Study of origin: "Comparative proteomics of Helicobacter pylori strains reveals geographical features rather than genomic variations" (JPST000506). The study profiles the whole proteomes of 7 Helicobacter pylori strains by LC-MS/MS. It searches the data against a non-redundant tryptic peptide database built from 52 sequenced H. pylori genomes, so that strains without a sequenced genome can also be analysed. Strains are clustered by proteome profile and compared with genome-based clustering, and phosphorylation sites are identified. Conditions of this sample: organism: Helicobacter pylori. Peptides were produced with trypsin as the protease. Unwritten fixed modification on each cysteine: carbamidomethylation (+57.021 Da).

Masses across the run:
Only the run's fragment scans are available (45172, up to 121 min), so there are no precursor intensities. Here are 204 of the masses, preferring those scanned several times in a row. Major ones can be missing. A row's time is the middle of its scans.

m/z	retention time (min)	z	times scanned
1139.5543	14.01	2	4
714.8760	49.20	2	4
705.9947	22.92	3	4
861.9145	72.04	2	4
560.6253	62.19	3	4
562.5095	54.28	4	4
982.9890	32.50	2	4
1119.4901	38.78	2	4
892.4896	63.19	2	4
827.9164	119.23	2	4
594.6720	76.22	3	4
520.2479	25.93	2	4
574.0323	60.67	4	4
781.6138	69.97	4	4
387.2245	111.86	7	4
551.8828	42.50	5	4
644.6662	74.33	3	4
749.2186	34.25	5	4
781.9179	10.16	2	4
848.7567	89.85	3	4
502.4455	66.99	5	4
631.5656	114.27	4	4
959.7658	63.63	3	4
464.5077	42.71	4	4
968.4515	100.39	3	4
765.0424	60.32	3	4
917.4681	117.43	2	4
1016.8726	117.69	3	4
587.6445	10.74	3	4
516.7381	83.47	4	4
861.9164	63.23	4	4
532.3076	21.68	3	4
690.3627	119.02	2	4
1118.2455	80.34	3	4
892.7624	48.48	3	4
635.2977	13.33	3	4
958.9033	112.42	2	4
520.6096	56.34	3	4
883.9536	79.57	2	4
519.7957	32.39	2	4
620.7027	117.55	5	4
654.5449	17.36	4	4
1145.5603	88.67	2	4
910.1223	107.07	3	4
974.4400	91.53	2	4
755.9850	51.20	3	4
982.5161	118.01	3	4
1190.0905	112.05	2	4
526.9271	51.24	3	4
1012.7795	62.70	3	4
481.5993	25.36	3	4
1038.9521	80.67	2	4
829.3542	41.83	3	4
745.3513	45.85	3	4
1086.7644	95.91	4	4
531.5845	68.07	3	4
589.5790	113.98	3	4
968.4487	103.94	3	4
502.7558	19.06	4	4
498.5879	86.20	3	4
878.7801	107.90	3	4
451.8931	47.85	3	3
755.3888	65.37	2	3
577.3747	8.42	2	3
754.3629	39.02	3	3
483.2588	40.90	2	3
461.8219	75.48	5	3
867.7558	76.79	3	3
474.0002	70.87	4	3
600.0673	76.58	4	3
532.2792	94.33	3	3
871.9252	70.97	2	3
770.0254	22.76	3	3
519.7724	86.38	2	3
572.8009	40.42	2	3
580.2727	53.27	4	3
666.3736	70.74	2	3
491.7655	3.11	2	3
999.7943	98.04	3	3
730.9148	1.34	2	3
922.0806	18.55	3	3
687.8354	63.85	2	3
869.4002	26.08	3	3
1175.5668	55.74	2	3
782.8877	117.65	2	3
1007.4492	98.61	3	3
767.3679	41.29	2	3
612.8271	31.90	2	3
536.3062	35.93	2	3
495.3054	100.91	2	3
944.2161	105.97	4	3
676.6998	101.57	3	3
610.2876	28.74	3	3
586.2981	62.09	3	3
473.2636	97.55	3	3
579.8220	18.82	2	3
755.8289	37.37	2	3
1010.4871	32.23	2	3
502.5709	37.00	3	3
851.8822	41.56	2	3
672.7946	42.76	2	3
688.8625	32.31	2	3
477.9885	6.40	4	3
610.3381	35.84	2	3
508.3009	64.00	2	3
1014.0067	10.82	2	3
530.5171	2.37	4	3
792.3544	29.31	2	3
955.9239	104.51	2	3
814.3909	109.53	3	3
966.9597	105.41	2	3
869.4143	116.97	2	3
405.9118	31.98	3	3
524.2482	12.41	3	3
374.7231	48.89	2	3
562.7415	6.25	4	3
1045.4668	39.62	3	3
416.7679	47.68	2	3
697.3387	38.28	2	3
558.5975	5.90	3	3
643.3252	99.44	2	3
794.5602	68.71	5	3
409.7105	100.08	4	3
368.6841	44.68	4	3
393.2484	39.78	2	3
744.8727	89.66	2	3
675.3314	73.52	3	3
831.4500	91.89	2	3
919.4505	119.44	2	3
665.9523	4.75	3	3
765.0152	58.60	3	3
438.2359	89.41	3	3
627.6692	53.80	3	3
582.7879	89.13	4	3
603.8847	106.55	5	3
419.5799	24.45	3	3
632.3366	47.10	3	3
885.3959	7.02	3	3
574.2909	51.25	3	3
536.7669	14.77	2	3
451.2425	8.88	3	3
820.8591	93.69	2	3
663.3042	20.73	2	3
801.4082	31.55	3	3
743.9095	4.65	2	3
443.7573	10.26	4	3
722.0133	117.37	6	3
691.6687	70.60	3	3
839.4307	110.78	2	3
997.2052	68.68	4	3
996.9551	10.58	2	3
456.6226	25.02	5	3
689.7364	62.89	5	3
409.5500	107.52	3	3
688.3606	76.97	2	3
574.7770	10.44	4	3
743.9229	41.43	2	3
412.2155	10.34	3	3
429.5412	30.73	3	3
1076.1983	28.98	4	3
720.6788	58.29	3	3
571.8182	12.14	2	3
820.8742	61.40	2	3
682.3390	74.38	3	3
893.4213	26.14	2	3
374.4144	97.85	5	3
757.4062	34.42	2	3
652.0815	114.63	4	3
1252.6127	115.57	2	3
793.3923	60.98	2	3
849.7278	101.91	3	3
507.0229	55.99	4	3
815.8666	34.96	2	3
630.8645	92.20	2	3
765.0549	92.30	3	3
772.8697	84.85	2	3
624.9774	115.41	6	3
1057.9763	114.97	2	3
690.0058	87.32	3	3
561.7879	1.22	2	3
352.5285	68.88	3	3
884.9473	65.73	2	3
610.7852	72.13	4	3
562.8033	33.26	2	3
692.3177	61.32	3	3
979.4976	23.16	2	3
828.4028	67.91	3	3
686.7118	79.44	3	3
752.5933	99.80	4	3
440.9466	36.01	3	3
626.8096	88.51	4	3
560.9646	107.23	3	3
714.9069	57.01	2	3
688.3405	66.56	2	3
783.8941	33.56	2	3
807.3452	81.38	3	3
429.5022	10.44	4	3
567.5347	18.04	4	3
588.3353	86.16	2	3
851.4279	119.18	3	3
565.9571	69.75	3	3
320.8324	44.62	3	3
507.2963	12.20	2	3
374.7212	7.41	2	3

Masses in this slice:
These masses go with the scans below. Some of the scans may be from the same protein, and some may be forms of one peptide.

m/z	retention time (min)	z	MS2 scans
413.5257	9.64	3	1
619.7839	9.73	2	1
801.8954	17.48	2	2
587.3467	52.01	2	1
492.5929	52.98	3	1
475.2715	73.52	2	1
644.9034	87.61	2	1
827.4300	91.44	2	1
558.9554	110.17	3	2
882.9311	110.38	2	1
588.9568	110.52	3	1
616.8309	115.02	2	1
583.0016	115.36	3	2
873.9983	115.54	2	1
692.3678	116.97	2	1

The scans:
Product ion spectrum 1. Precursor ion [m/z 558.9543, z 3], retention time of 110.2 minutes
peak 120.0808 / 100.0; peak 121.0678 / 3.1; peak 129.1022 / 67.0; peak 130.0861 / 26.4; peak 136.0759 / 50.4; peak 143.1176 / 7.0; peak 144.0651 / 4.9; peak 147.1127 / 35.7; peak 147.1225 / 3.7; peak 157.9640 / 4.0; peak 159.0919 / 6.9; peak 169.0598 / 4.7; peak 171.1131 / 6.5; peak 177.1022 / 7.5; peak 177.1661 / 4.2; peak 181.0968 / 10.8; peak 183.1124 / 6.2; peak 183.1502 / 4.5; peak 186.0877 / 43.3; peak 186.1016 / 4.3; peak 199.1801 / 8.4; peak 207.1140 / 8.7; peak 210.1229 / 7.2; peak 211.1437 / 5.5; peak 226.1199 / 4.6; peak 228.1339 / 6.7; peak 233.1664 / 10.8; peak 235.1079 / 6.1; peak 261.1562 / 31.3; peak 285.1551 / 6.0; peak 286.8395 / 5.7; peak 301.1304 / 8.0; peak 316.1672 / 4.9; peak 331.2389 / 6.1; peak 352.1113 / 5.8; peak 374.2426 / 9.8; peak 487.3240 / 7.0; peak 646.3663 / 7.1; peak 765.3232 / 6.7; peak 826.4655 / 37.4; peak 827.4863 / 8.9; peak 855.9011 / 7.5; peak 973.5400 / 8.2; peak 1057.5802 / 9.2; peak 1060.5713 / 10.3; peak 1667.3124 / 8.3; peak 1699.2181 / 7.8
Assignments: 120.0808: imm(F), 129.1022: y1-H2O, 130.0861: y1-NH3, 136.0759: imm(Y), 147.1127: y1, 228.1339: int(IN), 235.1079: b4-H2O^2, 261.1562: y2, 374.2426: y3, 487.3240: y4, 765.3232: b6
Possible peptides:
1. NTDRDYYFLIINK (high, 90%)
Protein: Restriction endonuclease (HGK51_04415, A0ABD7CD39)

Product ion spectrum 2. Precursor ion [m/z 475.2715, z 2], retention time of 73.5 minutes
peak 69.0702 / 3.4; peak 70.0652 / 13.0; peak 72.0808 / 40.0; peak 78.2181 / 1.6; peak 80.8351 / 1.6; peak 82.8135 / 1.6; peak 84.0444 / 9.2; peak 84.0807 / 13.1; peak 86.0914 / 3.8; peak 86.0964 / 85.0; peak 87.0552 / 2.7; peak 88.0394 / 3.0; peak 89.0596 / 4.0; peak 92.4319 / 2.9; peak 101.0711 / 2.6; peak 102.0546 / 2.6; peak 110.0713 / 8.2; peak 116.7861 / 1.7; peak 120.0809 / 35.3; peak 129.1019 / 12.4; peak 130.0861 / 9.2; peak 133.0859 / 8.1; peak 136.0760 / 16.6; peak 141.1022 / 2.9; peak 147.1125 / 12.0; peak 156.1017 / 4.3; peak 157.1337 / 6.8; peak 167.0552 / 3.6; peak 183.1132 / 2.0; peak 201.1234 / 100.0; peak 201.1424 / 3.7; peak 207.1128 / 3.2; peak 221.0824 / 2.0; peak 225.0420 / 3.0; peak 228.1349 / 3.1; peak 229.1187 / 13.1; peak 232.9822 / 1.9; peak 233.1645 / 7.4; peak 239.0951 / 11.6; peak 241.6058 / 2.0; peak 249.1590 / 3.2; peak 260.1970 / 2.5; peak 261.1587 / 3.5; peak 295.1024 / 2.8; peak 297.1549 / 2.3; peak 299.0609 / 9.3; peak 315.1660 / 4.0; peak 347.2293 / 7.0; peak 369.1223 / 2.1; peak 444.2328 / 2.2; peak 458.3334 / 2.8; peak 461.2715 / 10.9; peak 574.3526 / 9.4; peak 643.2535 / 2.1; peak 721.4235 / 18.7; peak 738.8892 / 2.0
Assignments: 84.0807: imm(K-NH3), 86.0964: imm(L/I), 87.0552: imm(N), 88.0394: a1, 120.0809: imm(F), 129.1019: y1-H2O, 130.0861: y1-NH3, 147.1125: y1, 201.1234: a2, 228.1349: int(IN), 229.1187: b2, 233.1645: int(IF-CO), 260.1970: y2, 261.1587: int(IF), 297.1549: int(INS-H2O), 315.1660: int(INS), 347.2293: y3, 461.2715: y4, 574.3526: y5, 721.4235: y6
Possible peptides:
1. DIFINSLK (high, 95%)
Protein: Restriction endonuclease (HGK51_04415, A0ABD7CD39)

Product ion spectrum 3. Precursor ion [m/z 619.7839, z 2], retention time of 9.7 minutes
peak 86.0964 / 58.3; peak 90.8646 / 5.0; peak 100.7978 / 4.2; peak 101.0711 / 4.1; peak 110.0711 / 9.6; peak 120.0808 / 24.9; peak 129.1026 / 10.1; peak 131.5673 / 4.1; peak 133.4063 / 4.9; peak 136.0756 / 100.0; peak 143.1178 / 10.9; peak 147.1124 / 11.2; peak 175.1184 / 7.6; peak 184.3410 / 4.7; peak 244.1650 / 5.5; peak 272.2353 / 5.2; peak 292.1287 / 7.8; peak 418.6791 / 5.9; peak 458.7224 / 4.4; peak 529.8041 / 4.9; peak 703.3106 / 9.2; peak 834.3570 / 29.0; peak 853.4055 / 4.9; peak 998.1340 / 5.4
Assignments: 86.0964: imm(L/I), 101.0711: a2, 110.0711: imm(H), 120.0808: imm(F), 136.0756: imm(Y), 175.1184: y1, 292.1287: b3, 703.3106: y5, 834.3570: y6
Possible peptides:
1. GAYLMDEHFR (high, 90%)
Protein: Glucose-6-phosphate isomerase (pgi, O25781)

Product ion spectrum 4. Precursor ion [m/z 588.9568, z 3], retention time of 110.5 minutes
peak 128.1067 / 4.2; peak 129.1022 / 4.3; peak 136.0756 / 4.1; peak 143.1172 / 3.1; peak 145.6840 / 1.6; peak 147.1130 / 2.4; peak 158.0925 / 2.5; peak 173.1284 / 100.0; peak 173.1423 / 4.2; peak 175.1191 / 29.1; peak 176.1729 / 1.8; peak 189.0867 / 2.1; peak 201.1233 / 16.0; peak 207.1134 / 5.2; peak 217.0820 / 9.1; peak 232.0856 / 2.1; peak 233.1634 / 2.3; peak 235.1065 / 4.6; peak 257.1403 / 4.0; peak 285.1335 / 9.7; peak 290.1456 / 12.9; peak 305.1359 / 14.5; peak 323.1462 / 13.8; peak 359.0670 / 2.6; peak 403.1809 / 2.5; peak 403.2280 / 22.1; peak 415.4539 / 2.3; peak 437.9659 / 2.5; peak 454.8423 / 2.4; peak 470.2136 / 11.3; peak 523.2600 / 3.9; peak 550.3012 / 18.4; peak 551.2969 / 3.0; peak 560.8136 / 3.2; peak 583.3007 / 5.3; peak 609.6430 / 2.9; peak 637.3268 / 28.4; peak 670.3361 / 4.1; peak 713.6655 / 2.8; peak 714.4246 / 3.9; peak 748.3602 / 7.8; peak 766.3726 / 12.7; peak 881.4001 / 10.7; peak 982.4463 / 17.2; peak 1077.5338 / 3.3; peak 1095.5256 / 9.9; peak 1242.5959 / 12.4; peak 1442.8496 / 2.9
Assignments: 158.0925: y1-NH3, 173.1284: a2, 175.1191: y1, 189.0867: int(TD-CO), 201.1233: b2, 207.1134: int(SF-CO), 217.0820: int(TD), 235.1065: int(SF), 257.1403: int(HF-CO), 285.1335: int(HF), 290.1456: y2, 323.1462: int(GQH), 403.2280: y3, 470.2136: int(GQHF), 523.2600: b5, 550.3012: y4, 637.3268: y5, 670.3361: b6, 748.3602: y6-H2O, 766.3726: y6, 881.4001: y7, 982.4463: y8, 1077.5338: y9-H2O, 1095.5256: y9, 1242.5959: y10
Possible peptides:
1. SLGQHFLTDESFLDR (very high, 99%)
Protein: Ribosomal RNA small subunit methyltransferase A (rsmA, A0AAE7TSI2)

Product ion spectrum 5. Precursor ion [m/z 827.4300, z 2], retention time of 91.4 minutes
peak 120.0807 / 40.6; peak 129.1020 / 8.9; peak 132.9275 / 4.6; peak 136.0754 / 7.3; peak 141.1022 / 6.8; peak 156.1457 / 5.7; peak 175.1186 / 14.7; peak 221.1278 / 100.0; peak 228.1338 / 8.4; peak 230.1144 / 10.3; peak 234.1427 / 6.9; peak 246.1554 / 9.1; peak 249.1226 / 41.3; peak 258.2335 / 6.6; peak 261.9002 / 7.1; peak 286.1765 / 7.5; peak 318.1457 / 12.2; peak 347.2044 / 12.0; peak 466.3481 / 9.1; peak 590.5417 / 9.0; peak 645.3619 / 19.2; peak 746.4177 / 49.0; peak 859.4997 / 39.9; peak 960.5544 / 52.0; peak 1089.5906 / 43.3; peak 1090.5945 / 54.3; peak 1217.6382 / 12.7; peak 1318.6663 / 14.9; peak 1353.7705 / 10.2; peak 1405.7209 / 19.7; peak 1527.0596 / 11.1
Assignments: 120.0807: imm(F), 175.1186: y1, 221.1278: a2, 230.1144: int(TQ), 246.1554: y2, 249.1226: b2, 286.1765: int(ALT), 318.1457: b3-H2O, 347.2044: y3, 645.3619: y6, 746.4177: y7, 859.4997: y8, 960.5544: y9, 1089.5906: y10, 1090.5945: y10 iso1, 1217.6382: y11, 1405.7209: y13
Possible peptides:
1. TFSTQETLTNALTAR (very high, 99%)
Protein: Glucose-6-phosphate isomerase (pgi, O25781)

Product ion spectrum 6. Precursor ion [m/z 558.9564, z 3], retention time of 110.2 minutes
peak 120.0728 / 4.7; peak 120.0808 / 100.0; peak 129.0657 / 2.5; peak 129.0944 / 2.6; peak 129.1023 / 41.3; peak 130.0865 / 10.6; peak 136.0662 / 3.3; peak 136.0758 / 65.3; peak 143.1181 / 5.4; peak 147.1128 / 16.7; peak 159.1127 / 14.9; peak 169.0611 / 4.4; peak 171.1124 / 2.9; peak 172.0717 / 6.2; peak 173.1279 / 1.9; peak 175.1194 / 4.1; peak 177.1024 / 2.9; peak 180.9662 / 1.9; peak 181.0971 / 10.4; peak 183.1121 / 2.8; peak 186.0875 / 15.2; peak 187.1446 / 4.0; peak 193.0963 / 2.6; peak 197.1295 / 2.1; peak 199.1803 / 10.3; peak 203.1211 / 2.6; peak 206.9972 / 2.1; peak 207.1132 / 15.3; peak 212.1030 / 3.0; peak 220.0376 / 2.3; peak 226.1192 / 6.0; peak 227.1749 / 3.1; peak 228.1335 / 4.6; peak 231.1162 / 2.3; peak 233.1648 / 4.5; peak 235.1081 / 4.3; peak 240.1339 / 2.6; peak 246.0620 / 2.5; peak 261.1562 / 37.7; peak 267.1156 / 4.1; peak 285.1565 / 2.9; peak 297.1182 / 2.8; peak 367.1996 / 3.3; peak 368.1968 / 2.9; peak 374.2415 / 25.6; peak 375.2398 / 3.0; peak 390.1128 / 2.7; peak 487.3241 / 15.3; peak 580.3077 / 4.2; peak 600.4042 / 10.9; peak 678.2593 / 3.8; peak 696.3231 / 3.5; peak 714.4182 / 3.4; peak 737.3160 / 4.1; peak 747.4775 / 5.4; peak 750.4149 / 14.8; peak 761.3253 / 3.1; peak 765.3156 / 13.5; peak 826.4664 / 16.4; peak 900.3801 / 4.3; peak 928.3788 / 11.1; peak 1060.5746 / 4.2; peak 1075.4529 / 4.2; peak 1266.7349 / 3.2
Same precursor as scan 1 and at about the same time. The peaks in common include scan 1's b6, y1, y2, y3 and y4.
Assignments: 120.0808: imm(F), 129.1023: y1-H2O, 130.0865: y1-NH3, 136.0758: imm(Y), 147.1128: y1, 199.1803: int(LI-CO), 227.1749: int(LI), 228.1335: int(IN), 235.1081: b4-H2O^2, 261.1562: y2, 374.2415: y3, 487.3241: y4, 600.4042: y5, 747.4775: y6, 765.3156: b6, 900.3801: a7, 928.3788: b7, 1075.4529: b8
Possible peptides:
1. NTDRDYYFLIINK (very high, 99%)
Protein: Restriction endonuclease (HGK51_04415, A0ABD7CD39)

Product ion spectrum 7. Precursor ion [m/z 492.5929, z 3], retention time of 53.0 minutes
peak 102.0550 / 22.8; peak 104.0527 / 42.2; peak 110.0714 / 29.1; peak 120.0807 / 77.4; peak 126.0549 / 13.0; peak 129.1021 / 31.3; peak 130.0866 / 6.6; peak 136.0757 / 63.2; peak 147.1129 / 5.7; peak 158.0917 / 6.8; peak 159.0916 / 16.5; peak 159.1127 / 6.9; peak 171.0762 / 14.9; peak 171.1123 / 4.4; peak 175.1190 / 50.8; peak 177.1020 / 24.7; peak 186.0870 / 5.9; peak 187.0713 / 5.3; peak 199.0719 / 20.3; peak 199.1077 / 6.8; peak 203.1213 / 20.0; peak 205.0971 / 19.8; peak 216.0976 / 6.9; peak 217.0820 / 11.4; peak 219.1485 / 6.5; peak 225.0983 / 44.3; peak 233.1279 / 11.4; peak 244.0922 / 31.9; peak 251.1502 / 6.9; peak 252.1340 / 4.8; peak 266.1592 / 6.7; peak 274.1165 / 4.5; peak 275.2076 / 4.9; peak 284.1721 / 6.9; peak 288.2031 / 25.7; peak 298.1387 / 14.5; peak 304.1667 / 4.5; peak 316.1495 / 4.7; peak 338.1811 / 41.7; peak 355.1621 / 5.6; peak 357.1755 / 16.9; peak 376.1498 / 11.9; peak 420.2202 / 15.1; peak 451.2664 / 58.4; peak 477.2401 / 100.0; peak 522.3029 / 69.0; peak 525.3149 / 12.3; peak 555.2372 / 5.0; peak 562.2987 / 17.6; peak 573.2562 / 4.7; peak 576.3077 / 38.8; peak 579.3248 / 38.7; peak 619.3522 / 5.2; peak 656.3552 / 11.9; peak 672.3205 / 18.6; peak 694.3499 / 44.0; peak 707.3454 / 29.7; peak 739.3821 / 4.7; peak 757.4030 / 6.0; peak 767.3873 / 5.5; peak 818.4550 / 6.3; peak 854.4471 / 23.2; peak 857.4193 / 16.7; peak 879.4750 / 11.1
Assignments: 110.0714: imm(H), 136.0757: imm(Y), 158.0917: y1-NH3, 175.1190: y1, 225.0983: b2, 288.2031: y2, 338.1811: b3, 376.1498: int(PYD), 451.2664: b4, 522.3029: b5, 562.2987: y4-NH3, 579.3248: y4, 619.3522: b6, 694.3499: y5, 857.4193: y6
Possible peptides:
1. SHLIAPYDQYLR (very high, 99%)
Protein: Glucose-6-phosphate isomerase (pgi, O25781)
Likely interfering peptide: ESVGFVPTMGALHK (3+), giving 147.1129: y1, 217.0820: b2, 284.1721: y2, 316.1495: b3, 525.3149: y5, 656.3552: y6, 757.4030: y7

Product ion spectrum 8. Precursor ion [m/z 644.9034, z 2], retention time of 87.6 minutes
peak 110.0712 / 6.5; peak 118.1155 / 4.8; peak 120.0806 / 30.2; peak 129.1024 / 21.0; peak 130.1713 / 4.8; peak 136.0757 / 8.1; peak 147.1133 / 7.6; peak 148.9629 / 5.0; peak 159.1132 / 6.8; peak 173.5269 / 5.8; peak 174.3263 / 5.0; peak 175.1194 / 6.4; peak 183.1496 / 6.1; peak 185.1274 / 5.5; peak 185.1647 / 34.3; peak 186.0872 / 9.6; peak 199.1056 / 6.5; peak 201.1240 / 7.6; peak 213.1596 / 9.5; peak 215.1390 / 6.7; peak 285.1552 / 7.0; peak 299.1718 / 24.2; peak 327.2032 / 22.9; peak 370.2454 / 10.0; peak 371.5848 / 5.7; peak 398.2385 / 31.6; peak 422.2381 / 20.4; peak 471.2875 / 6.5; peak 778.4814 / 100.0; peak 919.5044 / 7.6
Assignments: 129.1024: y1-H2O, 147.1133: y1, 185.1274: int(AL), 185.1647: a2, 186.0872: int(NA), 213.1596: b2, 285.1552: int(VNA), 299.1718: int(NAL), 327.2032: b3, 370.2454: a4, 398.2385: b4, 422.2381: int(PPLN), 471.2875: y4, 778.4814: y7
Possible peptides:
1. IVNALPPLNPLK (very high, 99%)
Protein: Ribosomal RNA small subunit methyltransferase A (rsmA, A0AAE7TSI2)

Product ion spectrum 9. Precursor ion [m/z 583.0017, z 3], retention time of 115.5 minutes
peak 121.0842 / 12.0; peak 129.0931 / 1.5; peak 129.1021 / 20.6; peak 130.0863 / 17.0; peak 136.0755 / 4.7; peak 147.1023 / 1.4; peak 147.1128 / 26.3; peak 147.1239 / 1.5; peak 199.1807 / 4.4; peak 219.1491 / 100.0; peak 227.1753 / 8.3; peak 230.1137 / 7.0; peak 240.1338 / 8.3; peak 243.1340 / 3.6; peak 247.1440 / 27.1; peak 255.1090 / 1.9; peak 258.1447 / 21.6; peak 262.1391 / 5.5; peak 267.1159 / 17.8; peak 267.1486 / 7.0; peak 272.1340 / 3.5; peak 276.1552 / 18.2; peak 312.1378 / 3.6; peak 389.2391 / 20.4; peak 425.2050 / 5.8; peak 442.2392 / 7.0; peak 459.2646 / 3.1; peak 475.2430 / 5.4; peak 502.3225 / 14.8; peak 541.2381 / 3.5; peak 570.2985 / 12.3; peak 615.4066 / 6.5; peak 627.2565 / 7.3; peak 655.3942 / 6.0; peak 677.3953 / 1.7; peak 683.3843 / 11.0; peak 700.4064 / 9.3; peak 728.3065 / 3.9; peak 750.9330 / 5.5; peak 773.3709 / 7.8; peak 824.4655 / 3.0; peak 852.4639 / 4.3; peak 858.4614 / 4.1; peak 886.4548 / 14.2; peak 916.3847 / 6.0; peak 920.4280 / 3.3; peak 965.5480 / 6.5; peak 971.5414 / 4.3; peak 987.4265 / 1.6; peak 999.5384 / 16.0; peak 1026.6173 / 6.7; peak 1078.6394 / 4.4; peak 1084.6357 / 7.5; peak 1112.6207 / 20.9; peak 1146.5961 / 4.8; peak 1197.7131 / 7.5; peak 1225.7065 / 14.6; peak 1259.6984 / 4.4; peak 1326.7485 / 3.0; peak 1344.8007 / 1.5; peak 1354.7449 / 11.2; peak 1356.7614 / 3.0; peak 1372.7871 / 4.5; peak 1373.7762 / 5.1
Assignments: 129.1021: y1-H2O, 130.0863: y1-NH3, 147.1128: y1, 199.1807: int(IL-CO), 219.1491: a2, 227.1753: int(IL), 243.1340: int(LE), 247.1440: b2, 258.1447: y2-H2O, 276.1552: y2, 389.2391: y3, 475.2430: int(FGNR), 502.3225: y4, 615.4066: y5, 677.3953: y12^2, 750.9330: y13^2, 824.4655: y14^2, 1026.6173: y9
Possible peptides:
1. VFFGNRPSNILLLEK (very high, 99%)
Protein: Glucose-6-phosphate isomerase (pgi, O25781)

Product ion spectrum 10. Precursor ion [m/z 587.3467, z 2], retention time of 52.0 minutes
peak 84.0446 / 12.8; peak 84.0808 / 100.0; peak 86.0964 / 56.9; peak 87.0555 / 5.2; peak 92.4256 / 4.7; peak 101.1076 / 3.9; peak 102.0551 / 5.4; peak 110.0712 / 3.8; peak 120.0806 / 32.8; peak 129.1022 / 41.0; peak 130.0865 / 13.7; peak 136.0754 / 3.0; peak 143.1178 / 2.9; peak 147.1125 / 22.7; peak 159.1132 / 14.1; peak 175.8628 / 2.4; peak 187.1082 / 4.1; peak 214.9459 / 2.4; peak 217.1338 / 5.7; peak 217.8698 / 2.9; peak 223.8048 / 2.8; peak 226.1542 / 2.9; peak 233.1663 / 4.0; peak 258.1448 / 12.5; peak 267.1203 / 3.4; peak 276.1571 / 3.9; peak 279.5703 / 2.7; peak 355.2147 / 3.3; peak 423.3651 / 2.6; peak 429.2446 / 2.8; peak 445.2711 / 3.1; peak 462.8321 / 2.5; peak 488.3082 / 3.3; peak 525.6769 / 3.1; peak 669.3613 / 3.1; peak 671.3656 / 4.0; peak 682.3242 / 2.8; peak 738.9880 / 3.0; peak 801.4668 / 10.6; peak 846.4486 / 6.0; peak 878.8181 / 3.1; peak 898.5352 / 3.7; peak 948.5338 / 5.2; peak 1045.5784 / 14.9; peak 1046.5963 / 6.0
Assignments: 84.0446: imm(E-H2O), 84.0808: imm(K-NH3), 86.0964: imm(L/I), 101.1076: a1, 102.0551: imm(E), 120.0806: imm(F), 129.1022: y1-H2O, 130.0865: y1-NH3, 147.1125: y1, 226.1542: b2, 258.1448: y2-H2O, 276.1571: y2, 355.2147: b3-H2O, 429.2446: int(PFAL), 488.3082: y4, 669.3613: b6-NH3, 801.4668: y7, 898.5352: b8, 948.5338: y8, 1045.5784: y9
Possible peptides:
1. KPFALELVEK (very high, 99%)
Protein: Ribosomal RNA small subunit methyltransferase A (rsmA, A0AAE7TSI2)

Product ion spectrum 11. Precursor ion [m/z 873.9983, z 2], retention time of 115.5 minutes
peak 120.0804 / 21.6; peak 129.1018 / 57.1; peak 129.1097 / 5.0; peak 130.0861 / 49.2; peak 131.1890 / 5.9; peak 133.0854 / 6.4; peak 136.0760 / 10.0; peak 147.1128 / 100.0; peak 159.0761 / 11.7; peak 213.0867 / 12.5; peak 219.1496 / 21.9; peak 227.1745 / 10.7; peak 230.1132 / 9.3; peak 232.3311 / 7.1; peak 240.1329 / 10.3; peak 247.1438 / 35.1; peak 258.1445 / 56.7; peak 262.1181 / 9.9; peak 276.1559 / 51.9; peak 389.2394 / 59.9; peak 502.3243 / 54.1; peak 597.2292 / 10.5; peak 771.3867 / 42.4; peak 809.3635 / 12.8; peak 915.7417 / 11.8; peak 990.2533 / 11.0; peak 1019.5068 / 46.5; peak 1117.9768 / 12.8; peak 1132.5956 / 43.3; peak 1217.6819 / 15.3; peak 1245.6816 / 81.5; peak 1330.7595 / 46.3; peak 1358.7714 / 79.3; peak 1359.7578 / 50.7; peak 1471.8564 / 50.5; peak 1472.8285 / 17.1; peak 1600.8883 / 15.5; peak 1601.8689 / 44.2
Same neutral mass as scan 9, at another charge and at about the same time. The peaks in common include that scan's b2, y1, y2, y3 and y4.
Assignments: 120.0804: imm(F), 129.1018: y1-H2O, 130.0861: y1-NH3, 147.1128: y1, 219.1496: a2, 227.1745: int(IL), 247.1438: b2, 258.1445: y2-H2O, 276.1559: y2, 389.2394: y3, 502.3243: y4, 1019.5068: b9, 1132.5956: b10, 1217.6819: a11, 1245.6816: b11, 1330.7595: a12, 1358.7714: b12, 1471.8564: b13, 1600.8883: b14
Possible peptides:
1. VFFGNRPSNILLLEK (very high, 99%)
Protein: Glucose-6-phosphate isomerase (pgi, O25781)

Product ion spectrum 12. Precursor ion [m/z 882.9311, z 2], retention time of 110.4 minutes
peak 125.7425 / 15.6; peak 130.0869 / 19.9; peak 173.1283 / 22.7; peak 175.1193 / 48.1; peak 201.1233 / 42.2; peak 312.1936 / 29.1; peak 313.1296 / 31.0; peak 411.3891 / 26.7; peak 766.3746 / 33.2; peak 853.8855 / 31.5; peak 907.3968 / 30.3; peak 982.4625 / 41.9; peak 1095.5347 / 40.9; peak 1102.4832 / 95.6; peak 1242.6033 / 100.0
The same neutral mass as scan 4, in a different charge state and at about the same time. Recurring here: scan 4's b2, y1, y6, y9 and y10.
Assignments: 173.1283: a2, 175.1193: y1, 201.1233: b2, 766.3746: y6, 1095.5347: y9, 1242.6033: y10
Possible peptides:
1. SLGQHFLTDESFLDR (high, 90%)
Protein: Ribosomal RNA small subunit methyltransferase A (rsmA, A0AAE7TSI2)

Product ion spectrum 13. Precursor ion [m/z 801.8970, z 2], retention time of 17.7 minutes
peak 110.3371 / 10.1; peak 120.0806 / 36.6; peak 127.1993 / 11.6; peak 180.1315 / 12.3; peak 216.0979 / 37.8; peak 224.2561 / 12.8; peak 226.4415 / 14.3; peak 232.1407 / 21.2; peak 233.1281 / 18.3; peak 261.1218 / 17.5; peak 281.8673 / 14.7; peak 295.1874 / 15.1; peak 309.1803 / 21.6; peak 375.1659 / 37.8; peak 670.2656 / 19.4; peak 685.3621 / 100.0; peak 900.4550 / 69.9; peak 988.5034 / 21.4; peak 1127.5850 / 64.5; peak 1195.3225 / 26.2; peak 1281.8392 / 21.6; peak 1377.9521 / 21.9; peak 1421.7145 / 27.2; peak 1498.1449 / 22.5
Assignments: 216.0979: b2, 232.1407: y2, 233.1281: int(PY-CO), 261.1218: int(PY), 375.1659: int(NPY), 685.3621: y6, 900.4550: y8, 1127.5850: y10
Possible peptides:
1. TNPYNLSQPLQDGR (high, 90%)
Protein: Restriction endonuclease (HGK51_04415, A0ABD7CD39)

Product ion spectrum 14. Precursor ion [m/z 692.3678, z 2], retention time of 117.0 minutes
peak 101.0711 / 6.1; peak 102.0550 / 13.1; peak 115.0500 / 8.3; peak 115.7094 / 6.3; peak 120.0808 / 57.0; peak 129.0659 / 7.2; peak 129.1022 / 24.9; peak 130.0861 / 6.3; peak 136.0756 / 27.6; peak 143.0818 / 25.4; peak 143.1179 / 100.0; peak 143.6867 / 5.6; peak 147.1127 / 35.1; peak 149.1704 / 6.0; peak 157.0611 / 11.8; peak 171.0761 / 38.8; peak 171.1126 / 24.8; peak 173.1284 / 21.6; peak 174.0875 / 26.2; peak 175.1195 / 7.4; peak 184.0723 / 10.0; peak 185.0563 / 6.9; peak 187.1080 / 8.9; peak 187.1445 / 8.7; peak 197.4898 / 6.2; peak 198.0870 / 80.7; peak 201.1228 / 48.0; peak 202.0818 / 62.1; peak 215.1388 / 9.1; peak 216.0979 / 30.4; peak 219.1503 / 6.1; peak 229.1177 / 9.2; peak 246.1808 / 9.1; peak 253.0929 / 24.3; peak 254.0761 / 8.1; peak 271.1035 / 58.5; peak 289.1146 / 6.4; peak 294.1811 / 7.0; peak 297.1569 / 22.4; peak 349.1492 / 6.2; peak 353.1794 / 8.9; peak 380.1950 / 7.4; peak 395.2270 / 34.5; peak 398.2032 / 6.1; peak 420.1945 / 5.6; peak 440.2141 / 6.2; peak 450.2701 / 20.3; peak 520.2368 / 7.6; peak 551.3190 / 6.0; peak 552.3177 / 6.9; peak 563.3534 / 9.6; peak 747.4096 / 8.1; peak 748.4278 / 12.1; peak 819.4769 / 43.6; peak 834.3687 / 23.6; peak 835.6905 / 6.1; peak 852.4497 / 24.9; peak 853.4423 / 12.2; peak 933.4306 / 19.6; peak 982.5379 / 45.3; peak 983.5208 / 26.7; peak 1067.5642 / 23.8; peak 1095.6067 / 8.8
Assignments: 120.0808: imm(F), 129.1022: y1-H2O, 130.0861: y1-NH3, 136.0756: imm(Y), 147.1127: y1, 174.0875: a2, 184.0723: b2-H2O, 185.0563: b2-NH3, 202.0818: b2, 246.1808: y2, 271.1035: b3-H2O, 289.1146: b3, 349.1492: int(YAN), 450.2701: y4, 563.3534: y5, 748.4278: y7, 819.4769: y8, 982.5379: y9, 1095.6067: y10
Possible peptides:
1. NSSLYANALGFVK (very high, 99%)
Protein: Protein hydE (BIZ48_03040, A0A1Q9J9Z3)

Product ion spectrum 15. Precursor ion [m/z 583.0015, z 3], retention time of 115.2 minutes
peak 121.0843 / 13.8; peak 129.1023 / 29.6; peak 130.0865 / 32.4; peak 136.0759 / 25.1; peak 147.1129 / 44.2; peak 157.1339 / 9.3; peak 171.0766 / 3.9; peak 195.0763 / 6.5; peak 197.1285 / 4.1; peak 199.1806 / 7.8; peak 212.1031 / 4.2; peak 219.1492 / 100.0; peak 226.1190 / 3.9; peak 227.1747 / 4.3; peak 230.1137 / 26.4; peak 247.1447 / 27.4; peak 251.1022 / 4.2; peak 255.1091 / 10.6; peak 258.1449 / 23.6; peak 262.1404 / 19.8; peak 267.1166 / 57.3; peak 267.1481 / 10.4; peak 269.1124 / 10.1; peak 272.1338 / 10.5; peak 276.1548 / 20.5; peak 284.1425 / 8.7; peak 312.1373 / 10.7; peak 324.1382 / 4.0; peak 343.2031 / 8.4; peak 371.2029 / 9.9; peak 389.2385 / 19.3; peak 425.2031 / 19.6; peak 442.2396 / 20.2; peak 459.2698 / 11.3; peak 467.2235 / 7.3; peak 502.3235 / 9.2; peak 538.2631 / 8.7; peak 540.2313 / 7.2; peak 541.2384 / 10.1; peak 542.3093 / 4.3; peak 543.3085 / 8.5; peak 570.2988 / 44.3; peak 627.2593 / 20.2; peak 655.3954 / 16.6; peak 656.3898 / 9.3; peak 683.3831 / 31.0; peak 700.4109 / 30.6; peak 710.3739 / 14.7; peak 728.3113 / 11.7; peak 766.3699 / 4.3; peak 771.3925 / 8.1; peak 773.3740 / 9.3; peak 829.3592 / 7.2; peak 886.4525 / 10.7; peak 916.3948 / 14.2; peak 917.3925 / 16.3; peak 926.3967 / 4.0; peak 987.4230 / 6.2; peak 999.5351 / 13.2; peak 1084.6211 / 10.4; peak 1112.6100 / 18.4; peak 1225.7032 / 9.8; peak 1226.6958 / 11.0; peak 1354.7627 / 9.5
Same precursor as scan 9 and at about the same time. Shared peaks include that scan's b2, y1, y2, y3 and y4.
Assignments: 129.1023: y1-H2O, 130.0865: y1-NH3, 147.1129: y1, 219.1492: a2, 247.1447: b2, 258.1449: y2-H2O, 276.1548: y2, 389.2385: y3, 502.3235: y4
Possible peptides:
1. VFFGNRPSNILLLEK (high, 90%)
Protein: Glucose-6-phosphate isomerase (pgi, O25781)

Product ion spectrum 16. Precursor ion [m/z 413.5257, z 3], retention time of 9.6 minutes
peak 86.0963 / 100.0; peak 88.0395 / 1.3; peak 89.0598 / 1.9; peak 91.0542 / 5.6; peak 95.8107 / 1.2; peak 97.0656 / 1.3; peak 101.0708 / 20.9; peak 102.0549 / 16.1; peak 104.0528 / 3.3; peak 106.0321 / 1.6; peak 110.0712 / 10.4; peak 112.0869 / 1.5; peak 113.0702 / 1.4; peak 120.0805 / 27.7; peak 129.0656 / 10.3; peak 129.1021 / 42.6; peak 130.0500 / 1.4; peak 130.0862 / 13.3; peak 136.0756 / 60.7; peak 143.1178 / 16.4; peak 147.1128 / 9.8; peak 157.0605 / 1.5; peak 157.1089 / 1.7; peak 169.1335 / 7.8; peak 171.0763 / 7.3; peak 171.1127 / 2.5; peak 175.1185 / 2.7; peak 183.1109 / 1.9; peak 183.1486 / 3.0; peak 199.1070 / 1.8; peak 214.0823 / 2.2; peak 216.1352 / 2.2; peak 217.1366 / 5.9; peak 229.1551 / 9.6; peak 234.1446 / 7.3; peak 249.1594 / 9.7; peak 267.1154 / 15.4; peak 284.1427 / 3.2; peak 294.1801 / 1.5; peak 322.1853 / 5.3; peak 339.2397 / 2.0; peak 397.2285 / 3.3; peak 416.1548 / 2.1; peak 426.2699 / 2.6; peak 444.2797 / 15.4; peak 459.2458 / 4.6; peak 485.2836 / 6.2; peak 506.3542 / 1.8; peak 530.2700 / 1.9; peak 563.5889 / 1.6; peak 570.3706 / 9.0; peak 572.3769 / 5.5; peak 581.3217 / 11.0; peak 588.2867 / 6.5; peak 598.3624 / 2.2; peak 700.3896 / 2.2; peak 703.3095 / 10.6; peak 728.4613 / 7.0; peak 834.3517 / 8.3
Same neutral mass as scan 3, in a different charge state and at about the same time. The peaks in common include scan 3's y1, y5 and y6.
Assignments: 86.0963: imm(L/I), 88.0395: imm(D), 101.0708: a2, 102.0549: imm(E), 104.0528: imm(M), 110.0712: imm(H), 112.0869: imm(R-NH3), 120.0805: imm(F), 129.0656: b2, 136.0756: imm(Y), 157.1089: y1-H2O, 175.1185: y1, 322.1853: y2, 459.2458: y3, 588.2867: y4, 703.3095: y5, 834.3517: y6
Possible peptides:
1. GAYLMDEHFR (very high, 99%)
Protein: Glucose-6-phosphate isomerase (pgi, O25781)

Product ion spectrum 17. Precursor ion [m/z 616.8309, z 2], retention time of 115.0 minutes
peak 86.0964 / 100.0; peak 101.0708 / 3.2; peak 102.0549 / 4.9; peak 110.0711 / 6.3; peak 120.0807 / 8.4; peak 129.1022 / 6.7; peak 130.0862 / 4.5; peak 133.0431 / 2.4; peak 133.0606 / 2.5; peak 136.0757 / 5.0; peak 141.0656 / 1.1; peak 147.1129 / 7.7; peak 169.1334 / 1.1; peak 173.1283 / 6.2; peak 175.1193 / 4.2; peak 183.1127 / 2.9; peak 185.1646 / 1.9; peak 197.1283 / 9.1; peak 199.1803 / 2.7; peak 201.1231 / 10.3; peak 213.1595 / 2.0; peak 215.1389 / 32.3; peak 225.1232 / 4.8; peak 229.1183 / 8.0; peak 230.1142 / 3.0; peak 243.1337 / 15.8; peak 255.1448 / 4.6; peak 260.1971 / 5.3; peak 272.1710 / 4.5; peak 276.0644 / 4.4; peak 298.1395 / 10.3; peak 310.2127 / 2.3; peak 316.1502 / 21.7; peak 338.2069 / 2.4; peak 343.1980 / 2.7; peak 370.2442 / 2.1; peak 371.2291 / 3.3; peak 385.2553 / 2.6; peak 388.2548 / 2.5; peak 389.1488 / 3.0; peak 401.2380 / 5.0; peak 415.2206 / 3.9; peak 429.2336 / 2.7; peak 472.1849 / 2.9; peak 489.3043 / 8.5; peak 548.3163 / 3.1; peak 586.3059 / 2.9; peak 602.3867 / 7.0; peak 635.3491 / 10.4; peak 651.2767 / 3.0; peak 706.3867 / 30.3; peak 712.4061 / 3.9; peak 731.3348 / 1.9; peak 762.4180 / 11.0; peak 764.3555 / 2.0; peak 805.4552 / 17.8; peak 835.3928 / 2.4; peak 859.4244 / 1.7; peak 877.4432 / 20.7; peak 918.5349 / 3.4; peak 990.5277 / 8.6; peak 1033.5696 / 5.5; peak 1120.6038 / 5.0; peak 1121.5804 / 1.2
Assignments: 86.0964: imm(L/I), 101.0708: imm(Q), 102.0549: a1, 129.1022: y1-H2O, 130.0862: y1-NH3, 133.0431: imm(C(cam)), 147.1129: y1, 215.1389: a2, 225.1232: b2-H2O, 229.1183: int(ID), 230.1142: int(TQ), 243.1337: b2, 260.1971: y2, 276.0644: int(DC), 338.2069: b3-H2O, 343.1980: int(LTQ), 370.2442: y3-H2O, 371.2291: y3-NH3, 388.2548: y3, 389.1488: int(IDC), 489.3043: y4, 602.3867: y5, 762.4180: y6, 877.4432: y7, 990.5277: y8
Possible peptides:
1. ELIDCLTQLK (very high, 99%)
Protein: Protein hydE (BIZ48_03040, A0A1Q9J9Z3)
Likely interfering peptide: ISDLVASYLPR (2+), giving 175.1193: y1, 201.1231: b2, 272.1710: y2, 316.1502: b3, 385.2553: y3, 429.2336: b4, 548.3163: y4, 635.3491: y5, 706.3867: y6, 805.4552: y7, 918.5349: y8, 1033.5696: y9, 1120.6038: y10

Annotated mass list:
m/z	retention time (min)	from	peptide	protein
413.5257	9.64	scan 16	GAYLMDEHFR	pgi
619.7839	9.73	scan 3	GAYLMDEHFR	pgi
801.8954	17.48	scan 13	TNPYNLSQPLQDGR	Restriction endonuclease (A0ABD7CD39)
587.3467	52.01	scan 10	KPFALELVEK	rsmA
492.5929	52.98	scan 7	SHLIAPYDQYLR	pgi
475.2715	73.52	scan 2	DIFINSLK	Restriction endonuclease (A0ABD7CD39)
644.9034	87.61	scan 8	IVNALPPLNPLK	rsmA
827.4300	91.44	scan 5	TFSTQETLTNALTAR	pgi
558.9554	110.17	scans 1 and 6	NTDRDYYFLIINK	Restriction endonuclease (A0ABD7CD39)
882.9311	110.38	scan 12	SLGQHFLTDESFLDR	rsmA
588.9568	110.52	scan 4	SLGQHFLTDESFLDR	rsmA
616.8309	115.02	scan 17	ELIDCLTQLK	Protein hydE (A0A1Q9J9Z3)
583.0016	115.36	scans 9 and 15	VFFGNRPSNILLLEK	pgi
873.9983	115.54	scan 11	VFFGNRPSNILLLEK	pgi
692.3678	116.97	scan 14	NSSLYANALGFVK	Protein hydE (A0A1Q9J9Z3)

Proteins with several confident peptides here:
- Scans 1, 2, 6 and 13: 3 peptides of Restriction endonuclease (HGK51_04415, A0ABD7CD39). These scans cover residues 15-28, 120-132 and 137-144 of its 211 residues.
- Scans 3, 5, 7, 9, 11, 15 and 16: 4 peptides of Glucose-6-phosphate isomerase (pgi, O25781). These scans cover residues 205-219, 292-301, 328-339 and 458-472 of its 545 residues.
- Scans 4, 8, 10 and 12: 3 peptides of Ribosomal RNA small subunit methyltransferase A (rsmA, A0AAE7TSI2). These scans cover residues 7-33 and 76-85 of its 271 residues.
- Scans 14 and 17: 2 peptides of Protein hydE (BIZ48_03040, A0A1Q9J9Z3). These scans cover residues 110-122 and 136-145 of its 513 residues.